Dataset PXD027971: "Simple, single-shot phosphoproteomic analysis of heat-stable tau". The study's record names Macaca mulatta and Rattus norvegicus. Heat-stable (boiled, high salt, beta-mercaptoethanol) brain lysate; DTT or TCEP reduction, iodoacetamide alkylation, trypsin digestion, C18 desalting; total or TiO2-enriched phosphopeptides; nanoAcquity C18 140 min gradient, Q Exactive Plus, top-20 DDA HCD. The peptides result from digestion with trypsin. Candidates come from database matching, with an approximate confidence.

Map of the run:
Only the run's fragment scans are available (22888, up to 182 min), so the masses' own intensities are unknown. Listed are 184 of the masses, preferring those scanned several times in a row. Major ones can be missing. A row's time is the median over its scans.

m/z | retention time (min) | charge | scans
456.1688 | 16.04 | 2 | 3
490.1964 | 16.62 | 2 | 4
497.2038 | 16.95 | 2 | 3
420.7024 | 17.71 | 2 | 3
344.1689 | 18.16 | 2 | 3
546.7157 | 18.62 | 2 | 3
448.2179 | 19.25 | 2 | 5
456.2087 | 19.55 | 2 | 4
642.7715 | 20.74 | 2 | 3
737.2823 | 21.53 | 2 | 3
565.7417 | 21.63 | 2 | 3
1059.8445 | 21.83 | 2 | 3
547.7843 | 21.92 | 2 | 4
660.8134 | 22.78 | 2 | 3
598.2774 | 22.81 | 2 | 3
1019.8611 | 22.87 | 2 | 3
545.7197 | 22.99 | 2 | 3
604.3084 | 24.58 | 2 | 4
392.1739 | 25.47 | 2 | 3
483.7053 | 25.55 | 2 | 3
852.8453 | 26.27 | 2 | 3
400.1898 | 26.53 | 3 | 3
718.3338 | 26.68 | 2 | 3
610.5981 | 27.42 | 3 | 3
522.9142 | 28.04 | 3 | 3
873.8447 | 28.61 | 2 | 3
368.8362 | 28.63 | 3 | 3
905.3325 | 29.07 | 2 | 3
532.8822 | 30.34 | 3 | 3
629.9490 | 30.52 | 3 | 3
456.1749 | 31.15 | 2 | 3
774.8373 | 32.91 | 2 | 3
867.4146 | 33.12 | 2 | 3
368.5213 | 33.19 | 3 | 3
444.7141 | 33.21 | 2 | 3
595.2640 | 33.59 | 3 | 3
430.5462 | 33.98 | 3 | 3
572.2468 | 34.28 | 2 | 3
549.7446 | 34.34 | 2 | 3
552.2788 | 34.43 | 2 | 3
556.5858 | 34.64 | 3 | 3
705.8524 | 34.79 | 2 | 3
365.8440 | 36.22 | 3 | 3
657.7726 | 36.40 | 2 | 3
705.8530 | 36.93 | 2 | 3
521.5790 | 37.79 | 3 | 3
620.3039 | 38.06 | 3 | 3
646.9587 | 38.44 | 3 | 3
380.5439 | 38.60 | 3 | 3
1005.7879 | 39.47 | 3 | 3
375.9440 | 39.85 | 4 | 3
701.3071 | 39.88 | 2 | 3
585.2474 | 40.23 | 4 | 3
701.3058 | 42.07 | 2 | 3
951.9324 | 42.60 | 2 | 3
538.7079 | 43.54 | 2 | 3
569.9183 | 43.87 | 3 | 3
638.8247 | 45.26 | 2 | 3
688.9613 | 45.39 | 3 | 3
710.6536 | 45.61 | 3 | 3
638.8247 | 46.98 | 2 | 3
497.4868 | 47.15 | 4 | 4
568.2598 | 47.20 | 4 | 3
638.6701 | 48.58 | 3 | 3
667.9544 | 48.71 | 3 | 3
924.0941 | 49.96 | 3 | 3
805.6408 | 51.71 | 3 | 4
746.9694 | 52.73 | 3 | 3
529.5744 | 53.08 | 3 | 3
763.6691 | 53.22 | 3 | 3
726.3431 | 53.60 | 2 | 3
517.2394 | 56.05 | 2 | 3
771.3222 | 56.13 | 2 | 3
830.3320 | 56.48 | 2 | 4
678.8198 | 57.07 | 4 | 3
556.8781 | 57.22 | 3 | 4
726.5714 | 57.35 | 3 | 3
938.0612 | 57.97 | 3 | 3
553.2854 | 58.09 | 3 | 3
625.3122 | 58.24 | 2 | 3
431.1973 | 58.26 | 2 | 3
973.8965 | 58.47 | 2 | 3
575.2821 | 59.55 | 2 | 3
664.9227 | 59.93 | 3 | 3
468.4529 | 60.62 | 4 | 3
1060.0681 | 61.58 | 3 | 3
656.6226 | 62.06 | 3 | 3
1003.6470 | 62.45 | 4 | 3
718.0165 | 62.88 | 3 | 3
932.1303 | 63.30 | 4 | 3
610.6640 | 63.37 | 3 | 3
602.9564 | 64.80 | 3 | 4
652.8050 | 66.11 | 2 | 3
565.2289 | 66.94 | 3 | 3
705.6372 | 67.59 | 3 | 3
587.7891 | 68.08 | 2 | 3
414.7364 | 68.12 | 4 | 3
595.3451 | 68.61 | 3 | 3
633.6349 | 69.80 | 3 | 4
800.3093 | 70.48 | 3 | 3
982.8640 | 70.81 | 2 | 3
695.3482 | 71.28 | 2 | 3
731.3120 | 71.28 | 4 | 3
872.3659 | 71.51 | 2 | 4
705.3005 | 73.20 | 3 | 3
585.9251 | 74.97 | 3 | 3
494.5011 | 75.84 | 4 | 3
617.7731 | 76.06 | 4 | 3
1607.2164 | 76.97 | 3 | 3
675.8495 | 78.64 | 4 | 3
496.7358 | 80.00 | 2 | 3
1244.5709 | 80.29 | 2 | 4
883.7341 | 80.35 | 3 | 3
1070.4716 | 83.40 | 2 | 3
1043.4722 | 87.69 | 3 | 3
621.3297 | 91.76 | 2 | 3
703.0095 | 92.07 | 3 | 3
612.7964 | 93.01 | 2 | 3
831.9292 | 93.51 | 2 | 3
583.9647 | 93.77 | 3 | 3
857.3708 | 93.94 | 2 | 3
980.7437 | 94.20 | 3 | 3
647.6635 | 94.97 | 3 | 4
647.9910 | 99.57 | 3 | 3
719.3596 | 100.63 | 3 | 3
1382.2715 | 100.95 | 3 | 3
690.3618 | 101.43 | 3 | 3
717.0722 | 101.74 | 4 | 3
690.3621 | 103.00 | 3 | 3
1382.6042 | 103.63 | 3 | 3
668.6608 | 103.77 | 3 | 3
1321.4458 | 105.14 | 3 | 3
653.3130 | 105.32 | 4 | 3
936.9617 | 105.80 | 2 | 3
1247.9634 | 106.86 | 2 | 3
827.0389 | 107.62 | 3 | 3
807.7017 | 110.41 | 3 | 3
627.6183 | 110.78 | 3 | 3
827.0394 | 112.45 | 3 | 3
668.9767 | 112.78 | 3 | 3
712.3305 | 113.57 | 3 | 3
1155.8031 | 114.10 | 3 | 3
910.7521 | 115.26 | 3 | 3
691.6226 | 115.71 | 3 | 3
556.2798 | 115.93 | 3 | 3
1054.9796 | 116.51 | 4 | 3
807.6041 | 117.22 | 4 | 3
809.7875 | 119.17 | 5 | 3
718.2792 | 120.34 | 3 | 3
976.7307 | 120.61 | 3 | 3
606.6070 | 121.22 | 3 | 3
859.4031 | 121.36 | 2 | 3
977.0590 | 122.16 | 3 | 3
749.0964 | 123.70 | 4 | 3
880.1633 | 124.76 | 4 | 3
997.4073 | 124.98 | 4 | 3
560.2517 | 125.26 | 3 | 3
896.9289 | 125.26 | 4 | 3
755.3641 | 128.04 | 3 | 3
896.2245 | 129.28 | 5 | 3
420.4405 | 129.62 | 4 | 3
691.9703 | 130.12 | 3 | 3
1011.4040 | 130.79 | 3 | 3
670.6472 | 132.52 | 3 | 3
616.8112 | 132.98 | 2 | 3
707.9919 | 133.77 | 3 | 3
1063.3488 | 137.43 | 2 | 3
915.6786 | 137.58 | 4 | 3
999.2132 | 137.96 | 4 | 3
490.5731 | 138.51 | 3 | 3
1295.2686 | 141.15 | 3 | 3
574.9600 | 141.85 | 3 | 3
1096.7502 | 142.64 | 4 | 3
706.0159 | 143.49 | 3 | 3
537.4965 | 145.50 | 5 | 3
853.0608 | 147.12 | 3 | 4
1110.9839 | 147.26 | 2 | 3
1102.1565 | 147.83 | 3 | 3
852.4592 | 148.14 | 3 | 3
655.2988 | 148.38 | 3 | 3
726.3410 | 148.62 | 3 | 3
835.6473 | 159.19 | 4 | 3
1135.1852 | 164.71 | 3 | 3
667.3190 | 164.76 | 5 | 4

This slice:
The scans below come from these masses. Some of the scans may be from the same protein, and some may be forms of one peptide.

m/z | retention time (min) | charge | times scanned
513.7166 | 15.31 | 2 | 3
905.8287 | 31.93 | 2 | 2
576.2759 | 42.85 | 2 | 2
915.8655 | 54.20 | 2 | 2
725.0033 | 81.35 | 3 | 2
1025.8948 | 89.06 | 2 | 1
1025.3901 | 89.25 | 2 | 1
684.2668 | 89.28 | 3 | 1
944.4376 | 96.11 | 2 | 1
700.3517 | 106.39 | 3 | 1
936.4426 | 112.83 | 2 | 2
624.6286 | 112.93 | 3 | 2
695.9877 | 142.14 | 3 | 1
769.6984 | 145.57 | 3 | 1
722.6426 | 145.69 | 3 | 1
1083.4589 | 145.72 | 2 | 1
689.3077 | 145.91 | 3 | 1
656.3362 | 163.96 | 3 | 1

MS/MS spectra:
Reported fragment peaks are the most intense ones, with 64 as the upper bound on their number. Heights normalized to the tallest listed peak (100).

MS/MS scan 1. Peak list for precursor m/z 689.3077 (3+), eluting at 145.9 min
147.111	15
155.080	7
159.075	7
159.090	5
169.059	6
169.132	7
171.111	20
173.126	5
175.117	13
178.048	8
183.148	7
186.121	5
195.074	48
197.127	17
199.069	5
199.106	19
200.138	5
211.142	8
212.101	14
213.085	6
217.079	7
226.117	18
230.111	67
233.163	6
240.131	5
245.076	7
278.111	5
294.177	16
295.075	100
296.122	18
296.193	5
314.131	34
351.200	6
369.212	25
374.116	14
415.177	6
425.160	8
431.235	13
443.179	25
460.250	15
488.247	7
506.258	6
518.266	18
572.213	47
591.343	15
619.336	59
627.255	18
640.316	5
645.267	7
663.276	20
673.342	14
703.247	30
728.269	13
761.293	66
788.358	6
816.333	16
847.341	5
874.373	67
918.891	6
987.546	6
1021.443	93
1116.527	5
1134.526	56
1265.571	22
Annotation:
147.111	y1
212.101	b2-H2O
213.085	b2-NH3
230.111	b2
294.177	y2
296.122	internal PTD-H2O
314.131	internal PTD
374.116	internal DEE
431.235	y3
518.266	y4
572.213	internal PTDEE
761.293	y5
874.373	y6
918.891	y14++
1021.443	y7
1134.526	y8
1265.571	y9
Assignment: TQPTDEEMLFIY[Phospho]SHFK
Confidence in the match: 0.99

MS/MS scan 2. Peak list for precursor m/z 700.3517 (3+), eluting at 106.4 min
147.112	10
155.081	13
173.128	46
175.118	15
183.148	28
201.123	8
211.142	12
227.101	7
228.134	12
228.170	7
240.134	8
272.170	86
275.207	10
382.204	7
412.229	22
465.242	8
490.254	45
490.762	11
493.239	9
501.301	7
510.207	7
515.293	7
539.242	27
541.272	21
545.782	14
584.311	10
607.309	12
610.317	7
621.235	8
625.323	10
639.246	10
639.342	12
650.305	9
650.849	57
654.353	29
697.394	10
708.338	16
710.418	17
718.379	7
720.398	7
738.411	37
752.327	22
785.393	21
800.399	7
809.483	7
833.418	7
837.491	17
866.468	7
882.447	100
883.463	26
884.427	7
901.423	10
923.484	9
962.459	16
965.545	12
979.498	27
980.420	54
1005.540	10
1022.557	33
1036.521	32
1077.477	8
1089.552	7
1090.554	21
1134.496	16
Annotation:
155.081	internal GP
175.118	y1
211.142	b2-NH3
228.134	internal VQ
228.170	b2
272.170	y2
382.204	internal VQGP
412.229	y4-H3PO4
490.254	y9-H3PO4++
510.207	y4
539.242	y9++
541.272	y5-H3PO4
621.235	y5-H2O
625.323	b7
639.246	y5
654.353	y6-H3PO4
710.418	a8
720.398	b8-H2O
738.411	b8
752.327	y6
785.393	y7-H3PO4
882.447	y8-H3PO4
965.545	b10
979.498	y9-H3PO4
980.420	y8
1005.540	b11-NH3
1022.557	b11
1036.521	y10-H3PO4
1077.477	y9
1134.496	y10
Assignment: VKEGPGGIVQGPPMLEAS[Phospho]PR
Confidence in the match: 0.99

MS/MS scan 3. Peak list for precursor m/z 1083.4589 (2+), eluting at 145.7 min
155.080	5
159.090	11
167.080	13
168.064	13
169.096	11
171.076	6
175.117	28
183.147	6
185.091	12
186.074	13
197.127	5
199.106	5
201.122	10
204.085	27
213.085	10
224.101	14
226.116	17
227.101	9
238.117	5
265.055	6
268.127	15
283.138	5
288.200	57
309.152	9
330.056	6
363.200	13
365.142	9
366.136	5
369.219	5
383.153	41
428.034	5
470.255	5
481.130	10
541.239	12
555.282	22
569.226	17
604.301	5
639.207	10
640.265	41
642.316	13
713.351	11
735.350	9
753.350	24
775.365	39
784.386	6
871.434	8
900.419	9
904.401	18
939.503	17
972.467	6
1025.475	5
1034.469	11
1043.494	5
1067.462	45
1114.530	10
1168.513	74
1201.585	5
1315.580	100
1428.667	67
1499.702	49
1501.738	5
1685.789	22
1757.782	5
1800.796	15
Annotation:
159.090	imm. W
167.080	b2-H3PO4
175.117	y1
199.106	internal PT
265.055	b2
268.127	b3-H3PO4
288.200	y2
383.153	b4-H3PO4
481.130	b4
569.226	b5-H3PO4
604.301	y5
640.265	b6-H3PO4
753.350	b7-H3PO4
775.365	y7
900.419	b8-H3PO4
904.401	y8
1034.469	precursor-H3PO4++
1067.462	y9
1168.513	y10
1315.580	y11
1428.667	y12
1499.702	y13
1685.789	y14
1800.796	y15
Assignment: S[Phospho]PTDWALFTYEGNSNDIR
Confidence in the match: 0.95

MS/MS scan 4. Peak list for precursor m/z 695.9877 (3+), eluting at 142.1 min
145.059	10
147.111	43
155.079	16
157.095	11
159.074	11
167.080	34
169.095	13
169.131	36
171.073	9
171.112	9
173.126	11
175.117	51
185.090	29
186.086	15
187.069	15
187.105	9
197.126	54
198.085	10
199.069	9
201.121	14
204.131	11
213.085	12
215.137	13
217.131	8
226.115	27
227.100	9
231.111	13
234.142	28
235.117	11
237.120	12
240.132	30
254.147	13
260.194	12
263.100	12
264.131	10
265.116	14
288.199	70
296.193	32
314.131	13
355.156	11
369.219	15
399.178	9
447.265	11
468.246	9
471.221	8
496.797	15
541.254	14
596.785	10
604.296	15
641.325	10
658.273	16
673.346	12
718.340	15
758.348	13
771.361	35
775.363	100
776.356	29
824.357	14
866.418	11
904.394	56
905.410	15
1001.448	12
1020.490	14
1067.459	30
Against scan 3, the neutral mass is about 79.96 Da lighter. Recurring here: that scan's y1, y2, y5, y7, y8 and y9. Shifted by that mass: scan 3's b2 to 185.090.
Annotation:
157.095	a2
167.080	b2-H2O
175.117	y1
185.090	b2
288.199	y2
314.131	internal PTD
604.296	y5
658.273	b6
718.340	y6
771.361	b7
775.363	y7
904.394	y8
1001.448	b9-H2O
1067.459	y9
Assignment: SPTDWALFTYEGNSNDIR
Confidence in the match: 0.99

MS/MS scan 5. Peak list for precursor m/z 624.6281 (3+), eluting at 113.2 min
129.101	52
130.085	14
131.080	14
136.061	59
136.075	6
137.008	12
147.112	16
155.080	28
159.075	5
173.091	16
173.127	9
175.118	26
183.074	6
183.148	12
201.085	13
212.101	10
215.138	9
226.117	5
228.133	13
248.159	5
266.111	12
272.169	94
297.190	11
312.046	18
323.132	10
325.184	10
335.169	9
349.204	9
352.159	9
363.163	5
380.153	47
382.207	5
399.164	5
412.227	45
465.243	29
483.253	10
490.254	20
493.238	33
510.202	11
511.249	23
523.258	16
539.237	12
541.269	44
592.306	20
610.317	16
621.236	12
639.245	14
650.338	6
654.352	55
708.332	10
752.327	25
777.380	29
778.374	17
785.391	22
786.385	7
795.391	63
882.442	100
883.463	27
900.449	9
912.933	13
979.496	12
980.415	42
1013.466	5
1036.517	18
Against scan 2, this peptide measures about 227.17 Da lighter. Shared peaks include that scan's y1, y2, y4, y5, y6, y8 and y9++. Moved by the same mass: that scan's b8 to 511.249 (b6 here), b11 to 795.391 (b9 here).
Annotation:
155.080	internal GP
159.075	a2
173.091	internal EA-CO
175.118	y1
183.074	internal EA-H2O
201.085	internal EA
212.101	internal GPG
228.133	internal VQ
266.111	b3-H2O
272.169	y2
323.132	b4-H2O
325.184	internal PGGI
380.153	b5-H2O
382.207	internal VQGP
412.227	y4-H3PO4
483.253	a6
490.254	y9-H3PO4++
493.238	b6-H2O
510.202	y4
511.249	b6
539.237	y9++
541.269	y5-H3PO4
592.306	b7-H2O
610.317	b7
621.236	y5-H2O
639.245	y5
654.352	y6-H3PO4
752.327	y6
777.380	b9-H2O
778.374	b9-NH3
785.391	y7-H3PO4
795.391	b9
882.442	y8-H3PO4
979.496	y9-H3PO4
980.415	y8
1036.517	y10-H3PO4
Assignment: EGPGGIVQGPPMLEAS[Phospho]PR
Confidence in the match: 0.99

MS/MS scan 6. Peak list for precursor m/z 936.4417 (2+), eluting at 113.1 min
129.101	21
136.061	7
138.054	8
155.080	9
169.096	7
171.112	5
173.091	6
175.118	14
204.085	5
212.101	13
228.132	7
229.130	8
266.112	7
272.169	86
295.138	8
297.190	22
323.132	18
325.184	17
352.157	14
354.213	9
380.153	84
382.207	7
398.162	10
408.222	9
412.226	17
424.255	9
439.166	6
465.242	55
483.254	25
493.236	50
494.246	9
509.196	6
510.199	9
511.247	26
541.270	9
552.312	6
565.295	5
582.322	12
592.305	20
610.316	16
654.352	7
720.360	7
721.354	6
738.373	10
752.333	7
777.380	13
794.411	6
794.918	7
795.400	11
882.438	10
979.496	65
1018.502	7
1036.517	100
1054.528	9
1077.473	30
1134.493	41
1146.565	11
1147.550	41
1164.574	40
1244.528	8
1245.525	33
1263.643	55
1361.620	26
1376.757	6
The same neutral mass as scan 5, in a different charge state and at about the same time. Shared peaks include scan 5's b6, b7, b9, y1, y2, y4 and y6.
Annotation:
155.080	internal GP
171.112	internal GI
175.118	y1
212.101	internal GPG
228.132	internal VQ
266.112	b3-H2O
272.169	y2
323.132	b4-H2O
325.184	internal PGGI
380.153	b5-H2O
382.207	internal VQGP
398.162	b5
412.226	y4-H3PO4
424.255	internal PGGIV
439.166	y3
483.254	a6
493.236	b6-H2O
510.199	y4
511.247	b6
541.270	y5-H3PO4
552.312	internal PGGIVQ
582.322	a7
592.305	b7-H2O
610.316	b7
654.352	y6-H3PO4
720.360	b8-H2O
738.373	b8
752.333	y6
777.380	b9-H2O
794.411	y16-H3PO4++
794.918	y16-H3PO4++ iso1
795.400	b9
882.438	y8-H3PO4
979.496	y9-H3PO4
1036.517	y10-H3PO4
1077.473	y9
1134.493	y10
1164.574	y11-H3PO4
1245.525	y11-NH3
1263.643	y12-H3PO4
1361.620	y12
Assignment: EGPGGIVQGPPMLEAS[Phospho]PR
Confidence in the match: 0.99

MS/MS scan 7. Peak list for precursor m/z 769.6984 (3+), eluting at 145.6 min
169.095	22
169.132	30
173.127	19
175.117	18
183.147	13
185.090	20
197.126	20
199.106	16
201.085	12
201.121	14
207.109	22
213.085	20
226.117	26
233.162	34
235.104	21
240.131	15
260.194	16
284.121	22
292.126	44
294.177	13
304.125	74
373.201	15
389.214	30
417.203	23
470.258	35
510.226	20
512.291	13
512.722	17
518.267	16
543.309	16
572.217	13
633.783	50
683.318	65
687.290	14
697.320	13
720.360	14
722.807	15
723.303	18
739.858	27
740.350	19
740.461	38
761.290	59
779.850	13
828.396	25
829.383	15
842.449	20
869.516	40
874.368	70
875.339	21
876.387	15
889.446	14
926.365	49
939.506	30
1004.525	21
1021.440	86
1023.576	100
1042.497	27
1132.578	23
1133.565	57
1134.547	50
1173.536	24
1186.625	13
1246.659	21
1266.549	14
Compared with scan 1, the neutral mass is about 241.17 Da heavier. The peaks in common include scan 1's y2, y4, y5, y6, y7 and y8.
Annotation:
294.177	y2
518.267	y4
761.290	y5
874.368	y6
1021.440	y7
1042.497	b9
1134.547	y8
1173.536	b10
Assignment: LKTQPTDEEMLFIY[Phospho]SHFK
Confidence in the match: 0.90

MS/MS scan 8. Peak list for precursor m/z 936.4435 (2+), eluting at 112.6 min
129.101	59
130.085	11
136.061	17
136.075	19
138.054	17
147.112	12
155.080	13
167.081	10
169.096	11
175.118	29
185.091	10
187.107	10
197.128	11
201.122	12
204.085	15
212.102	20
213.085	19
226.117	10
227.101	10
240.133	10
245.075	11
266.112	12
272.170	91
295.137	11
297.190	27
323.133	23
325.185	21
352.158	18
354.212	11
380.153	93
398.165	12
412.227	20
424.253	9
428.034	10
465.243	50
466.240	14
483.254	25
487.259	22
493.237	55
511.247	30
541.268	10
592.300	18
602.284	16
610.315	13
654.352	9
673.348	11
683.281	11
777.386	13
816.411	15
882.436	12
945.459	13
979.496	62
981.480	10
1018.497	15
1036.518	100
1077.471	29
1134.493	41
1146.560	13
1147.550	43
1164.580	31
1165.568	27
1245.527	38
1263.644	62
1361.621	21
The same precursor as scan 6. The peaks in common include scan 6's b5, b6, b7, y1, y2, y9, y10 and y12.
Annotation:
155.080	internal GP
175.118	y1
212.102	internal GPG
266.112	b3-H2O
272.170	y2
323.133	b4-H2O
325.185	internal PGGI
380.153	b5-H2O
398.165	b5
412.227	y4-H3PO4
424.253	internal PGGIV
483.254	a6
493.237	b6-H2O
511.247	b6
541.268	y5-H3PO4
592.300	b7-H2O
610.315	b7
654.352	y6-H3PO4
777.386	b9-H2O
882.436	y8-H3PO4
979.496	y9-H3PO4
1036.518	y10-H3PO4
1077.471	y9
1134.493	y10
1164.580	y11-H3PO4
1245.527	y11-NH3
1263.644	y12-H3PO4
1361.621	y12
Assignment: EGPGGIVQGPPMLEAS[Phospho]PR
Confidence in the match: 0.99

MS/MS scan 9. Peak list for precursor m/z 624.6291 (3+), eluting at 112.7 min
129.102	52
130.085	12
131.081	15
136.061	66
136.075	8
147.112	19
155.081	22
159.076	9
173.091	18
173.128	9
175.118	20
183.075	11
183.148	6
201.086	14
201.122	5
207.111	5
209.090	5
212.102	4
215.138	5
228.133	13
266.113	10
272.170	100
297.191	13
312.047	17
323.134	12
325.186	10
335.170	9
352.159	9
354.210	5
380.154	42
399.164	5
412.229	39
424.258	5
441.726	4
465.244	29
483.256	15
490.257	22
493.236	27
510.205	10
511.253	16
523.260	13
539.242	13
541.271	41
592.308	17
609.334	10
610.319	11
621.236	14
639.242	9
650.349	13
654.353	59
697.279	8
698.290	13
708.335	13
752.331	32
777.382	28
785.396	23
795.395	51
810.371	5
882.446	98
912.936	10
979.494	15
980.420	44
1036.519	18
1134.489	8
The same precursor as scan 5. The peaks in common include that scan's b9, y1, y2, y4, y5, y6, y8 and y9++.
Annotation:
155.081	internal GP
159.076	a2
173.091	internal EA-CO
175.118	y1
183.075	internal EA-H2O
201.086	internal EA
212.102	internal GPG
228.133	internal VQ
266.113	b3-H2O
272.170	y2
323.134	b4-H2O
325.186	internal PGGI
380.154	b5-H2O
412.229	y4-H3PO4
441.726	y8-H3PO4++
483.256	a6
490.257	y9-H3PO4++
493.236	b6-H2O
510.205	y4
511.253	b6
539.242	y9++
541.271	y5-H3PO4
592.308	b7-H2O
610.319	b7
621.236	y5-H2O
639.242	y5
654.353	y6-H3PO4
752.331	y6
777.382	b9-H2O
785.396	y7-H3PO4
795.395	b9
882.446	y8-H3PO4
979.494	y9-H3PO4
980.420	y8
1036.519	y10-H3PO4
1134.489	y10
Assignment: EGPGGIVQGPPMLEAS[Phospho]PR
Confidence in the match: 0.99

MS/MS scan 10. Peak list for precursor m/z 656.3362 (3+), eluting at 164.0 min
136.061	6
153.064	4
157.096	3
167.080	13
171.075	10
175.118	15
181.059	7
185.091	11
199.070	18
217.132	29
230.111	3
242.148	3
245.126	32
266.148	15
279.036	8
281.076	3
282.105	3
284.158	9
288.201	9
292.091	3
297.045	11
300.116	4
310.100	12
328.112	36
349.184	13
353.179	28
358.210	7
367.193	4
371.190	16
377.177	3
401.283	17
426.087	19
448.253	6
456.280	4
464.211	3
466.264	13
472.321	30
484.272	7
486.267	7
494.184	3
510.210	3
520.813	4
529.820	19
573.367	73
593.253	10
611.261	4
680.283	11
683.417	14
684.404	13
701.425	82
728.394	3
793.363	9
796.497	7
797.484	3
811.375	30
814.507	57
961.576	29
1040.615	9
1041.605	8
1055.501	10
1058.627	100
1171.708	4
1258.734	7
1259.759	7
Annotation:
157.096	internal PS-CO
167.080	internal PS-H2O
175.118	y1
185.091	internal PS
199.070	b2-H3PO4
217.132	internal PF-CO
230.111	internal QT
242.148	internal LQ
245.126	internal PF
266.148	internal PSV-H2O
279.036	b2-H2O
284.158	internal PSV
288.201	y2
297.045	b2
328.112	b3-H3PO4
358.210	internal IPF
371.190	internal PSVS
401.283	y3
426.087	b3
472.321	y4
484.272	internal PSVSI
486.267	internal PFLQ
520.813	y9-H2O++
529.820	y9++
573.367	y5
611.261	b6-H3PO4
683.417	y6-H2O
684.404	y6-NH3
701.425	y6
796.497	y7-H2O
797.484	y7-NH3
811.375	b8-H3PO4
814.507	y7
961.576	y8
1040.615	y9-H2O
1041.605	y9-NH3
1055.501	b10-H3PO4
1058.627	y9
1171.708	y10
1258.734	y11
Assignment: S[Phospho]EEPSVSIPFLQTALLR
Confidence in the match: 0.50
Competing matches: S[Phospho]EEPSVSLPFLQTALLR, 0.50

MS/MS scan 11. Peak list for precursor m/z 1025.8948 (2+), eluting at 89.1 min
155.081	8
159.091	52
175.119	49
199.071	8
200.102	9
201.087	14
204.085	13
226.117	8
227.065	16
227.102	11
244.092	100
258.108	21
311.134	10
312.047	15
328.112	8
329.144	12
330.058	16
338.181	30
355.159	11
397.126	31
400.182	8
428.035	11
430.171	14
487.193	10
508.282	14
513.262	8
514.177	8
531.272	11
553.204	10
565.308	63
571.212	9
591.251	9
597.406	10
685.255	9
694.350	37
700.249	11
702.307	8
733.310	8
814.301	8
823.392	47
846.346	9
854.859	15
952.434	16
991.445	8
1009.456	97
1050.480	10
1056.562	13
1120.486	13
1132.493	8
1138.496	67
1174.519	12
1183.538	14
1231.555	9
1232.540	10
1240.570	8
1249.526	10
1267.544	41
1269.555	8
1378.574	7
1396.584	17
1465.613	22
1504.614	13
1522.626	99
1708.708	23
Annotation:
159.091	imm. W
175.119	y1
227.065	b2-NH3
244.092	b2
338.181	y2
430.171	b3
487.193	b4
508.282	y4
565.308	y5
685.255	b6-H3PO4
694.350	y6
733.310	y13-H3PO4++
814.301	b7-H3PO4
823.392	y7
854.859	y15-H3PO4++
952.434	y8
991.445	y9-H2O
1009.456	y9
1120.486	y10-H2O
1138.496	y10
1249.526	y11-H2O
1267.544	y11
1378.574	y12-H2O
1396.584	y12
1465.613	y13-H3PO4
1522.626	y14-H3PO4
1708.708	y15-H3PO4
Assignment: DQWGS[Phospho]EEEGEEEGGIYR isolated at M+1
Confidence in the match: 0.99

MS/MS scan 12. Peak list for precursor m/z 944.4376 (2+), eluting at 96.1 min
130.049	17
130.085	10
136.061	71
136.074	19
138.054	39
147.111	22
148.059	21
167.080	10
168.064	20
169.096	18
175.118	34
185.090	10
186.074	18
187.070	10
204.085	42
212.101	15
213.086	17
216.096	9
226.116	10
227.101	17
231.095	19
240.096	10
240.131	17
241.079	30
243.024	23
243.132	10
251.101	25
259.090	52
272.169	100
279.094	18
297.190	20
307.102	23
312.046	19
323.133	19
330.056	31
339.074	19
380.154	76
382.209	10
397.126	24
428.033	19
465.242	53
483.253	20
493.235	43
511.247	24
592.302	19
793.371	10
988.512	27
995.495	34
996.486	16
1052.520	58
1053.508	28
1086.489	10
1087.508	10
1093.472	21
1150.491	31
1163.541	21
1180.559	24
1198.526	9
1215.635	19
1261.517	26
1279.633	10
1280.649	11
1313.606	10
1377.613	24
Compared with scan 8, the neutral mass is about 15.99 Da heavier. The peaks in common include scan 8's b6, y1 and y2. Shifted by that mass: that scan's y9 to 1093.472, y10 to 1150.491, y12 to 1377.613.
Annotation:
175.118	y1
187.070	b2
212.101	internal GPG
272.169	y2
323.133	b4-H2O
380.154	b5-H2O
382.209	internal VQGP
483.253	a6
493.235	b6-H2O
511.247	b6
592.302	b7-H2O
995.495	y9-H3PO4
1052.520	y10-H3PO4
1086.489	y10-CH4SO
1093.472	y9
1150.491	y10
1180.559	y11-H3PO4
1261.517	y11-NH3
1279.633	y12-H3PO4
1377.613	y12
Assignment: EGPGGIVQGPPM[Oxidation]LEAS[Phospho]PR
Confidence in the match: 0.90

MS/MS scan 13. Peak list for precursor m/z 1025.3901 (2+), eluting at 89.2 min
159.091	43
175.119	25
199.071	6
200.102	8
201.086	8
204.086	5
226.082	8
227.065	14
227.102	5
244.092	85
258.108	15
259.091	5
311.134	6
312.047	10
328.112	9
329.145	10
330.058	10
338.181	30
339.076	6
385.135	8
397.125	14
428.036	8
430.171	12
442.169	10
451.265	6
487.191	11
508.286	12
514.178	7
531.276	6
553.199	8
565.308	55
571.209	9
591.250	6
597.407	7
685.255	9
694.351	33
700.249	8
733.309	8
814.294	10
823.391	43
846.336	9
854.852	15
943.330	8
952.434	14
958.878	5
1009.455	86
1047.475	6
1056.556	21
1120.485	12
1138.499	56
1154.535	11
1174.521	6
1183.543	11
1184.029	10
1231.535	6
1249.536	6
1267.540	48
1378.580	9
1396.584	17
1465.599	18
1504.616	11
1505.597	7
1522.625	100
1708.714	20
Annotation:
159.091	imm. W
175.119	y1
226.082	b2-H2O
227.065	b2-NH3
244.092	b2
259.091	internal EE
338.181	y2
430.171	b3
451.265	y3
487.191	b4
508.286	y4
565.308	y5
685.255	b6-H3PO4
694.351	y6
733.309	y13-H3PO4++
814.294	b7-H3PO4
823.391	y7
854.852	y15-H3PO4++
952.434	y8
1009.455	y9
1120.485	y10-H2O
1138.499	y10
1249.536	y11-H2O
1267.540	y11
1378.580	y12-H2O
1396.584	y12
1465.599	y13-H3PO4
1522.625	y14-H3PO4
1708.714	y15-H3PO4
Assignment: DQWGS[Phospho]EEEGEEEGGIYR
Confidence in the match: 0.99

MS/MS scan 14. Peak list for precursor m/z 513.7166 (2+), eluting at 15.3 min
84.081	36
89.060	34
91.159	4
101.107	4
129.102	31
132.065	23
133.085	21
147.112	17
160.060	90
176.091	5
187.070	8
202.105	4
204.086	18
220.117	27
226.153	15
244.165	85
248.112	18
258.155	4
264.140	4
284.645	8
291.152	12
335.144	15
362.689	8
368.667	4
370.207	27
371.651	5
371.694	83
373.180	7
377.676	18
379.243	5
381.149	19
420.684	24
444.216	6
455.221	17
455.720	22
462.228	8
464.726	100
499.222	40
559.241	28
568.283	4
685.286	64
Annotation:
84.081	imm. K-NH3
101.107	imm. K
129.102	y1-H2O
147.112	y1
187.070	b2
226.153	y2-H2O
244.165	y2
258.155	internal TR
370.207	y4-H3PO4
371.694	y7-H3PO4++
373.180	internal DTR
420.684	y7++
444.216	b4
464.726	precursor-H3PO4++
559.241	b5
685.286	b7-H3PO4
Assignment: ADTRDGS[Phospho]PK
Confidence in the match: 0.99

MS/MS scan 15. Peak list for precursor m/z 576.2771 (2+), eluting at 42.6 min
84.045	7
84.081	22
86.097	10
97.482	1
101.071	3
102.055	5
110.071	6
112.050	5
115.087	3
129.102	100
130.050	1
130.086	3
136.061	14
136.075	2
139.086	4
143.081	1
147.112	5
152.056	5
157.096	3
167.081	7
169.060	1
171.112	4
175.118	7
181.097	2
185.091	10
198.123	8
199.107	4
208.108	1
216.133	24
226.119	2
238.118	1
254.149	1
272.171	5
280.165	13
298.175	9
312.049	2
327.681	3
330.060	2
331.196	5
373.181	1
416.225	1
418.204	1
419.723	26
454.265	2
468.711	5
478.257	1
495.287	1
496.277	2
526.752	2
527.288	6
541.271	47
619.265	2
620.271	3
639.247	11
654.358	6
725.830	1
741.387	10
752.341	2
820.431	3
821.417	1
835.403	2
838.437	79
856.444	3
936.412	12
Annotation:
84.045	imm. E-H2O
84.081	imm. K-NH3
86.097	imm. L/I
102.055	imm. E
157.096	internal PS-CO
167.081	internal PS-H2O
175.118	y1
185.091	internal PS
198.123	b2-H2O
199.107	b2-NH3
216.133	b2
280.165	internal PSL-H2O
298.175	internal PSL
327.681	y6-H3PO4++
373.181	y3-H3PO4
419.723	y8-H3PO4++
468.711	y8++
495.287	b5-H2O
496.277	b5-NH3
527.288	precursor-H3PO4++
541.271	y5-H3PO4
639.247	y5
654.358	y6-H3PO4
741.387	y7-H3PO4
838.437	y8-H3PO4
936.412	y8
Assignment: SKPSLPAES[Phospho]R
Confidence in the match: 0.99

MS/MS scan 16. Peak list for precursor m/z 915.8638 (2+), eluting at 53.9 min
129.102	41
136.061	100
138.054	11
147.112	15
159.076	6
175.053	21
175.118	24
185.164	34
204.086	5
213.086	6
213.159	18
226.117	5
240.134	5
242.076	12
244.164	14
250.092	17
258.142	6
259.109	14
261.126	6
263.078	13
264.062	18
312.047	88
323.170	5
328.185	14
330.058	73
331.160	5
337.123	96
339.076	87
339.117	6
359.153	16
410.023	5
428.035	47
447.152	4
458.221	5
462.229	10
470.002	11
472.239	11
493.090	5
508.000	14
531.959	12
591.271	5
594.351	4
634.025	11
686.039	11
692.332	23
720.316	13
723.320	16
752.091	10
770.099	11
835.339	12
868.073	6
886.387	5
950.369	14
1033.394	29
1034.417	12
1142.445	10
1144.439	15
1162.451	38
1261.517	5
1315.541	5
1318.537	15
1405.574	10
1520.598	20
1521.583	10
Annotation:
129.102	y1-H2O
147.112	y1
159.076	b2
723.320	y14-H3PO4++
886.387	b9
Assignment: TGEPDGESLDEQATS[Phospho]SK
Confidence in the match: 0.35
Competing matches: TGEPDGESLDEQAT[Phospho]SSK, 0.25; TGEPDGESLDEQATSS[Phospho]K, 0.25

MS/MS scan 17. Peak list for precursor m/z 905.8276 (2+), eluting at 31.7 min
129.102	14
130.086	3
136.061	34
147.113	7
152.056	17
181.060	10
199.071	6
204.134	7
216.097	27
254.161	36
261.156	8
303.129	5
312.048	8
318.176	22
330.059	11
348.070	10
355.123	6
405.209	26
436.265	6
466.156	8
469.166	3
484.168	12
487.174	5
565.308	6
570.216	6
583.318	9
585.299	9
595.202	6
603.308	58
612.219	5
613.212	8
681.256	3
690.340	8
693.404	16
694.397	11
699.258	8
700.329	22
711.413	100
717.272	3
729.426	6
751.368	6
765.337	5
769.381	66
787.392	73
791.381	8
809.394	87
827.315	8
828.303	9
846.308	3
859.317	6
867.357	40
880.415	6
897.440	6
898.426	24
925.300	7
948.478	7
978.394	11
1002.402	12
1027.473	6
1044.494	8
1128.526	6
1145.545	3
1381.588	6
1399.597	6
Annotation: no ion series assigned
Assignment: unknown

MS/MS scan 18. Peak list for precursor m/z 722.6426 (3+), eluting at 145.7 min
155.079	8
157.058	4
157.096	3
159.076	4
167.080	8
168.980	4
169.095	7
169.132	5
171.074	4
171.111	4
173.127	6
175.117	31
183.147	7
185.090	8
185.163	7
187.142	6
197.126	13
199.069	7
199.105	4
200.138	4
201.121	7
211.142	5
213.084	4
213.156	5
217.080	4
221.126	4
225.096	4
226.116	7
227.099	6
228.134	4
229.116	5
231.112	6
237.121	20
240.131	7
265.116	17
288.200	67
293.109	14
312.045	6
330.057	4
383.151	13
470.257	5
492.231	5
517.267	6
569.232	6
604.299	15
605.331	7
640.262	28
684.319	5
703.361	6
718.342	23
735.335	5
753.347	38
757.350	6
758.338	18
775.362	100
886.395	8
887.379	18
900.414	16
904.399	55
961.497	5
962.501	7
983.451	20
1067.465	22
The same neutral mass as scan 3, in a different charge state and at about the same time. The peaks in common include scan 3's y1, y2, y5, y7, y8 and y9.
Annotation:
167.080	b2-H3PO4
171.111	internal PT-CO
175.117	y1
199.069	internal TD-H2O
199.105	internal PT
201.121	internal DI-CO
217.080	internal TD
229.116	internal DI
237.121	internal TY-CO
265.116	internal TY
288.200	y2
293.109	internal YE
383.151	b4-H3PO4
517.267	y4
569.232	b5-H3PO4
604.299	y5
640.262	b6-H3PO4
718.342	y6
753.347	b7-H3PO4
757.350	y7-H2O
758.338	y7-NH3
775.362	y7
886.395	y8-H2O
887.379	y8-NH3
900.414	b8-H3PO4
904.399	y8
1067.465	y9
Assignment: S[Phospho]PTDWALFTYEGNSNDIR
Confidence in the match: 0.85
Competing matches: SPT[Phospho]DWALFTYEGNSNDIR, 0.15

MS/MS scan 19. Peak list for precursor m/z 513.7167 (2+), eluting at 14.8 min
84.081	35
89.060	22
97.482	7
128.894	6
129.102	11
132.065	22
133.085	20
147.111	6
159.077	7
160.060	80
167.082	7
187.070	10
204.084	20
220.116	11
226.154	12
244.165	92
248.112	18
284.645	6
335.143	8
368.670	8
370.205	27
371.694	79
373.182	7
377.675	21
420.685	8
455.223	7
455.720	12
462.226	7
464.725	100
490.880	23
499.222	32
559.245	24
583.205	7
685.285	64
The same precursor as scan 14. Recurring here: scan 14's b2, b5, y1, y2 and y7++.
Annotation:
84.081	imm. K-NH3
129.102	y1-H2O
147.111	y1
159.077	a2
187.070	b2
226.154	y2-H2O
244.165	y2
370.205	y4-H3PO4
371.694	y7-H3PO4++
373.182	internal DTR
420.685	y7++
464.725	precursor-H3PO4++
559.245	b5
583.205	y5
685.285	b7-H3PO4
Assignment: ADTRDGS[Phospho]PK
Confidence in the match: 0.99

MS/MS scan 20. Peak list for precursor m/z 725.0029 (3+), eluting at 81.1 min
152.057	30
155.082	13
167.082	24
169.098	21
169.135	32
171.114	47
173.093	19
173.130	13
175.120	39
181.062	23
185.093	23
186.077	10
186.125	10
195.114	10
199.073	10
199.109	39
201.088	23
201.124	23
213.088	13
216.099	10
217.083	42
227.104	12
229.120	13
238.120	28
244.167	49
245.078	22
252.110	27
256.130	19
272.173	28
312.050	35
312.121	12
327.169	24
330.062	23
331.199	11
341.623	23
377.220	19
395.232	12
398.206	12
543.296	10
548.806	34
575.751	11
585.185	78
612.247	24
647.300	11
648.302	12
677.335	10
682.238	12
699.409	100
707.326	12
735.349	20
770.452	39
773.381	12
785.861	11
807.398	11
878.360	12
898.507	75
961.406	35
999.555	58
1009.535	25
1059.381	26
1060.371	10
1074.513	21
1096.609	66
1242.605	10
Annotation:
238.120	internal PTG-H2O
244.167	y2
252.110	b2
256.130	internal PTG
327.169	internal PTGA
331.199	y3
341.623	b6-H3PO4++
395.232	internal PPVT
398.206	internal PTGAA
548.806	y12++
585.185	b5-H3PO4
682.238	b6-H3PO4
699.409	y7
770.452	y8
878.360	b8-H3PO4
898.507	y10
999.555	y11
1059.381	b9-H2O
1060.371	b9-NH3
1096.609	y12
Assignment: NHS[Phospho]PS[Phospho]PPVTPTGAAPSLASPK
Confidence in the match: 0.90

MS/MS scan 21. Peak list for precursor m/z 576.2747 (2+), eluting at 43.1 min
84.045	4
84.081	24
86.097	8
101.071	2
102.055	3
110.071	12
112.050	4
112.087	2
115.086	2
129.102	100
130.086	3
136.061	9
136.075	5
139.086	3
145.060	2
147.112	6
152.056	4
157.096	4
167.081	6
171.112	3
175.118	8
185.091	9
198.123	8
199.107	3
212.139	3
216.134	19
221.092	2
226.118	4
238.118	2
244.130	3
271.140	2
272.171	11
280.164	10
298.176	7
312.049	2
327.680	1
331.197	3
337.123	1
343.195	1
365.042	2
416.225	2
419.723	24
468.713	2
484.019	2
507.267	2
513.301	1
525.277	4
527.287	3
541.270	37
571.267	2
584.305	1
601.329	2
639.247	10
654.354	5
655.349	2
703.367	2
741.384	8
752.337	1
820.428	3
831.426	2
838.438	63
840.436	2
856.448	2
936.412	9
The same precursor as scan 15. The peaks in common include that scan's b2, y1, y5, y8 and y8++.
Annotation:
84.045	imm. E-H2O
84.081	imm. K-NH3
86.097	imm. L/I
102.055	imm. E
112.087	imm. R-NH3
157.096	internal PS-CO
167.081	internal PS-H2O
175.118	y1
185.091	internal PS
198.123	b2-H2O
199.107	b2-NH3
216.134	b2
271.140	y5-H3PO4++
280.164	internal PSL-H2O
298.176	internal PSL
327.680	y6-H3PO4++
419.723	y8-H3PO4++
468.713	y8++
513.301	b5
527.287	precursor-H3PO4++
541.270	y5-H3PO4
639.247	y5
654.354	y6-H3PO4
741.384	y7-H3PO4
752.337	y6
838.438	y8-H3PO4
936.412	y8
Assignment: SKPSLPAES[Phospho]R
Confidence in the match: 0.99

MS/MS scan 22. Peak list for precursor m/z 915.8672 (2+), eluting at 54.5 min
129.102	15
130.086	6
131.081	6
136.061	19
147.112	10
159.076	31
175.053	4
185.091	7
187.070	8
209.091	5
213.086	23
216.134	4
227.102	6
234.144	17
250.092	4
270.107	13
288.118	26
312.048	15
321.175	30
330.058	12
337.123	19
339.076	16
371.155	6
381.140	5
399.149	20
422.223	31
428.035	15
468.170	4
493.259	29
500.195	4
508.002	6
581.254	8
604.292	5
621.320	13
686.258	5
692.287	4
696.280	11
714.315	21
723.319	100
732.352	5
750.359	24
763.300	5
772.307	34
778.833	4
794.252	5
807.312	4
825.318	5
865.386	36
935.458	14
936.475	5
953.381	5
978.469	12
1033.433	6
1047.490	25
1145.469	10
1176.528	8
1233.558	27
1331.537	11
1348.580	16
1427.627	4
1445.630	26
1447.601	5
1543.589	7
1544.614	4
Annotation:
129.102	y1-H2O
130.086	y1-NH3
131.081	a2
147.112	y1
159.076	b2
185.091	internal PD-CO
187.070	internal GE
209.091	internal EP-H2O
213.086	internal PD
216.134	y2-H2O
227.102	internal EP
234.144	y2
270.107	b3-H2O
288.118	b3
321.175	y3
399.149	internal GEPD
422.223	y4
493.259	y5
500.195	b5
604.292	y6-NH3
621.320	y6
686.258	b7
723.319	y14-H3PO4++
732.352	y7-H2O
750.359	y7
763.300	y14-H2O++
772.307	y14++
865.386	y8
978.469	y9
1047.490	y10-H3PO4
1145.469	y10
1176.528	y11-H3PO4
1233.558	y12-H3PO4
1331.537	y12
1348.580	y13-H3PO4
1445.630	y14-H3PO4
Assignment: TGEPDGES[Phospho]LDEQATSSK
Confidence in the match: 0.99

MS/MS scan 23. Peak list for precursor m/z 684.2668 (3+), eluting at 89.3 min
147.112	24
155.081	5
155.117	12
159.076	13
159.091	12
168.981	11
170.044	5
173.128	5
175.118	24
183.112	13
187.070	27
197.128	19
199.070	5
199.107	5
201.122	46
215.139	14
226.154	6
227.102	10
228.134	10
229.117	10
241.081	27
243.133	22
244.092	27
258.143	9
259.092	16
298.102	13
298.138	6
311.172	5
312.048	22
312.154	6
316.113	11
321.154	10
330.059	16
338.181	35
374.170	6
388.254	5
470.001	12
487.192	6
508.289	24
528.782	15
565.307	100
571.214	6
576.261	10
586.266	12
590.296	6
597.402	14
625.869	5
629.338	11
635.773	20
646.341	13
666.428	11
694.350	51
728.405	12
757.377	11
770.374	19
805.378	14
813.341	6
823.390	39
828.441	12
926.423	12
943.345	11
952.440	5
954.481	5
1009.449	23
Annotation:
159.091	imm. W
175.118	y1
228.134	internal GGI
244.092	b2
298.102	internal EEG-H2O
316.113	internal EEG
321.154	y2-NH3
338.181	y2
487.192	b4
508.289	y4
565.307	y5
694.350	y6
805.378	y7-H2O
823.390	y7
943.345	b8-H3PO4
952.440	y8
1009.449	y9
Assignment: DQWGS[Phospho]EEEGEEEGGIYR isolated at M+1
Confidence in the match: 0.99

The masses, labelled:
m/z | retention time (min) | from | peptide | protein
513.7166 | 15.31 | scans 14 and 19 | ADTRDGS[Phospho]PK | Cdc42ep4
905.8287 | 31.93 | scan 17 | unassigned | -
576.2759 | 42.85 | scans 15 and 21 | SKPSLPAES[Phospho]R | Srsf4
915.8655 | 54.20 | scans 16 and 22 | TGEPDGES[Phospho]LDEQATSSK | Cdc42ep4
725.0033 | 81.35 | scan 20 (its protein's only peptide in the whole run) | NHS[Phospho]PS[Phospho]PPVTPTGAAPSLASPK | NHSL1 (rests on one peptide)
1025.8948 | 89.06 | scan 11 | DQWGS[Phospho]EEEGEEEGGIYR isolated at M+1 | Cdc42ep4
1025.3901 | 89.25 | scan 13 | DQWGS[Phospho]EEEGEEEGGIYR | Cdc42ep4
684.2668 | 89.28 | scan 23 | DQWGS[Phospho]EEEGEEEGGIYR isolated at M+1 | Cdc42ep4
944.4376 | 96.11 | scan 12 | EGPGGIVQGPPM[Oxidation]LEAS[Phospho]PR | Cdc42ep4
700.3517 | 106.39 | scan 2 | VKEGPGGIVQGPPMLEAS[Phospho]PR | Cdc42ep4
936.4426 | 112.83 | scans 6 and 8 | EGPGGIVQGPPMLEAS[Phospho]PR | Cdc42ep4
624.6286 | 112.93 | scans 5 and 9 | EGPGGIVQGPPMLEAS[Phospho]PR | Cdc42ep4
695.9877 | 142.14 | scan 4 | SPTDWALFTYEGNSNDIR | DBNL
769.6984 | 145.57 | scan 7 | LKTQPTDEEMLFIY[Phospho]SHFK | Dbi
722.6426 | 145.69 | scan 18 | S[Phospho]PTDWALFTYEGNSNDIR (site uncertain) | DBNL
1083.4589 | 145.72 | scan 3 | S[Phospho]PTDWALFTYEGNSNDIR | DBNL
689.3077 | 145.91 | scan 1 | TQPTDEEMLFIY[Phospho]SHFK | Dbi
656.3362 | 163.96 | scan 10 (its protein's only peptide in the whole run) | S[Phospho]EEPSVSIPFLQTALLR (I or L uncertain) | CEP170 (rests on one peptide)

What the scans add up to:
- Scans 1 and 7: 2 peptides of Acyl-CoA-binding protein (Dbi, P11030, Rattus norvegicus). These scans cover residues 16-33 of its 87 residues.
- Scans 2, 5, 6, 8, 9, 11, 12, 13, 14, 16, 19, 22 and 23: 5 peptides of CDC42 effector protein (Rho GTPase binding) 4 (Predicted), isoform CRA_a (Cdc42ep4, A0A8I5Y758, Rattus norvegicus). These scans cover residues 57-73, 145-153 and 219-255 of its 350 residues.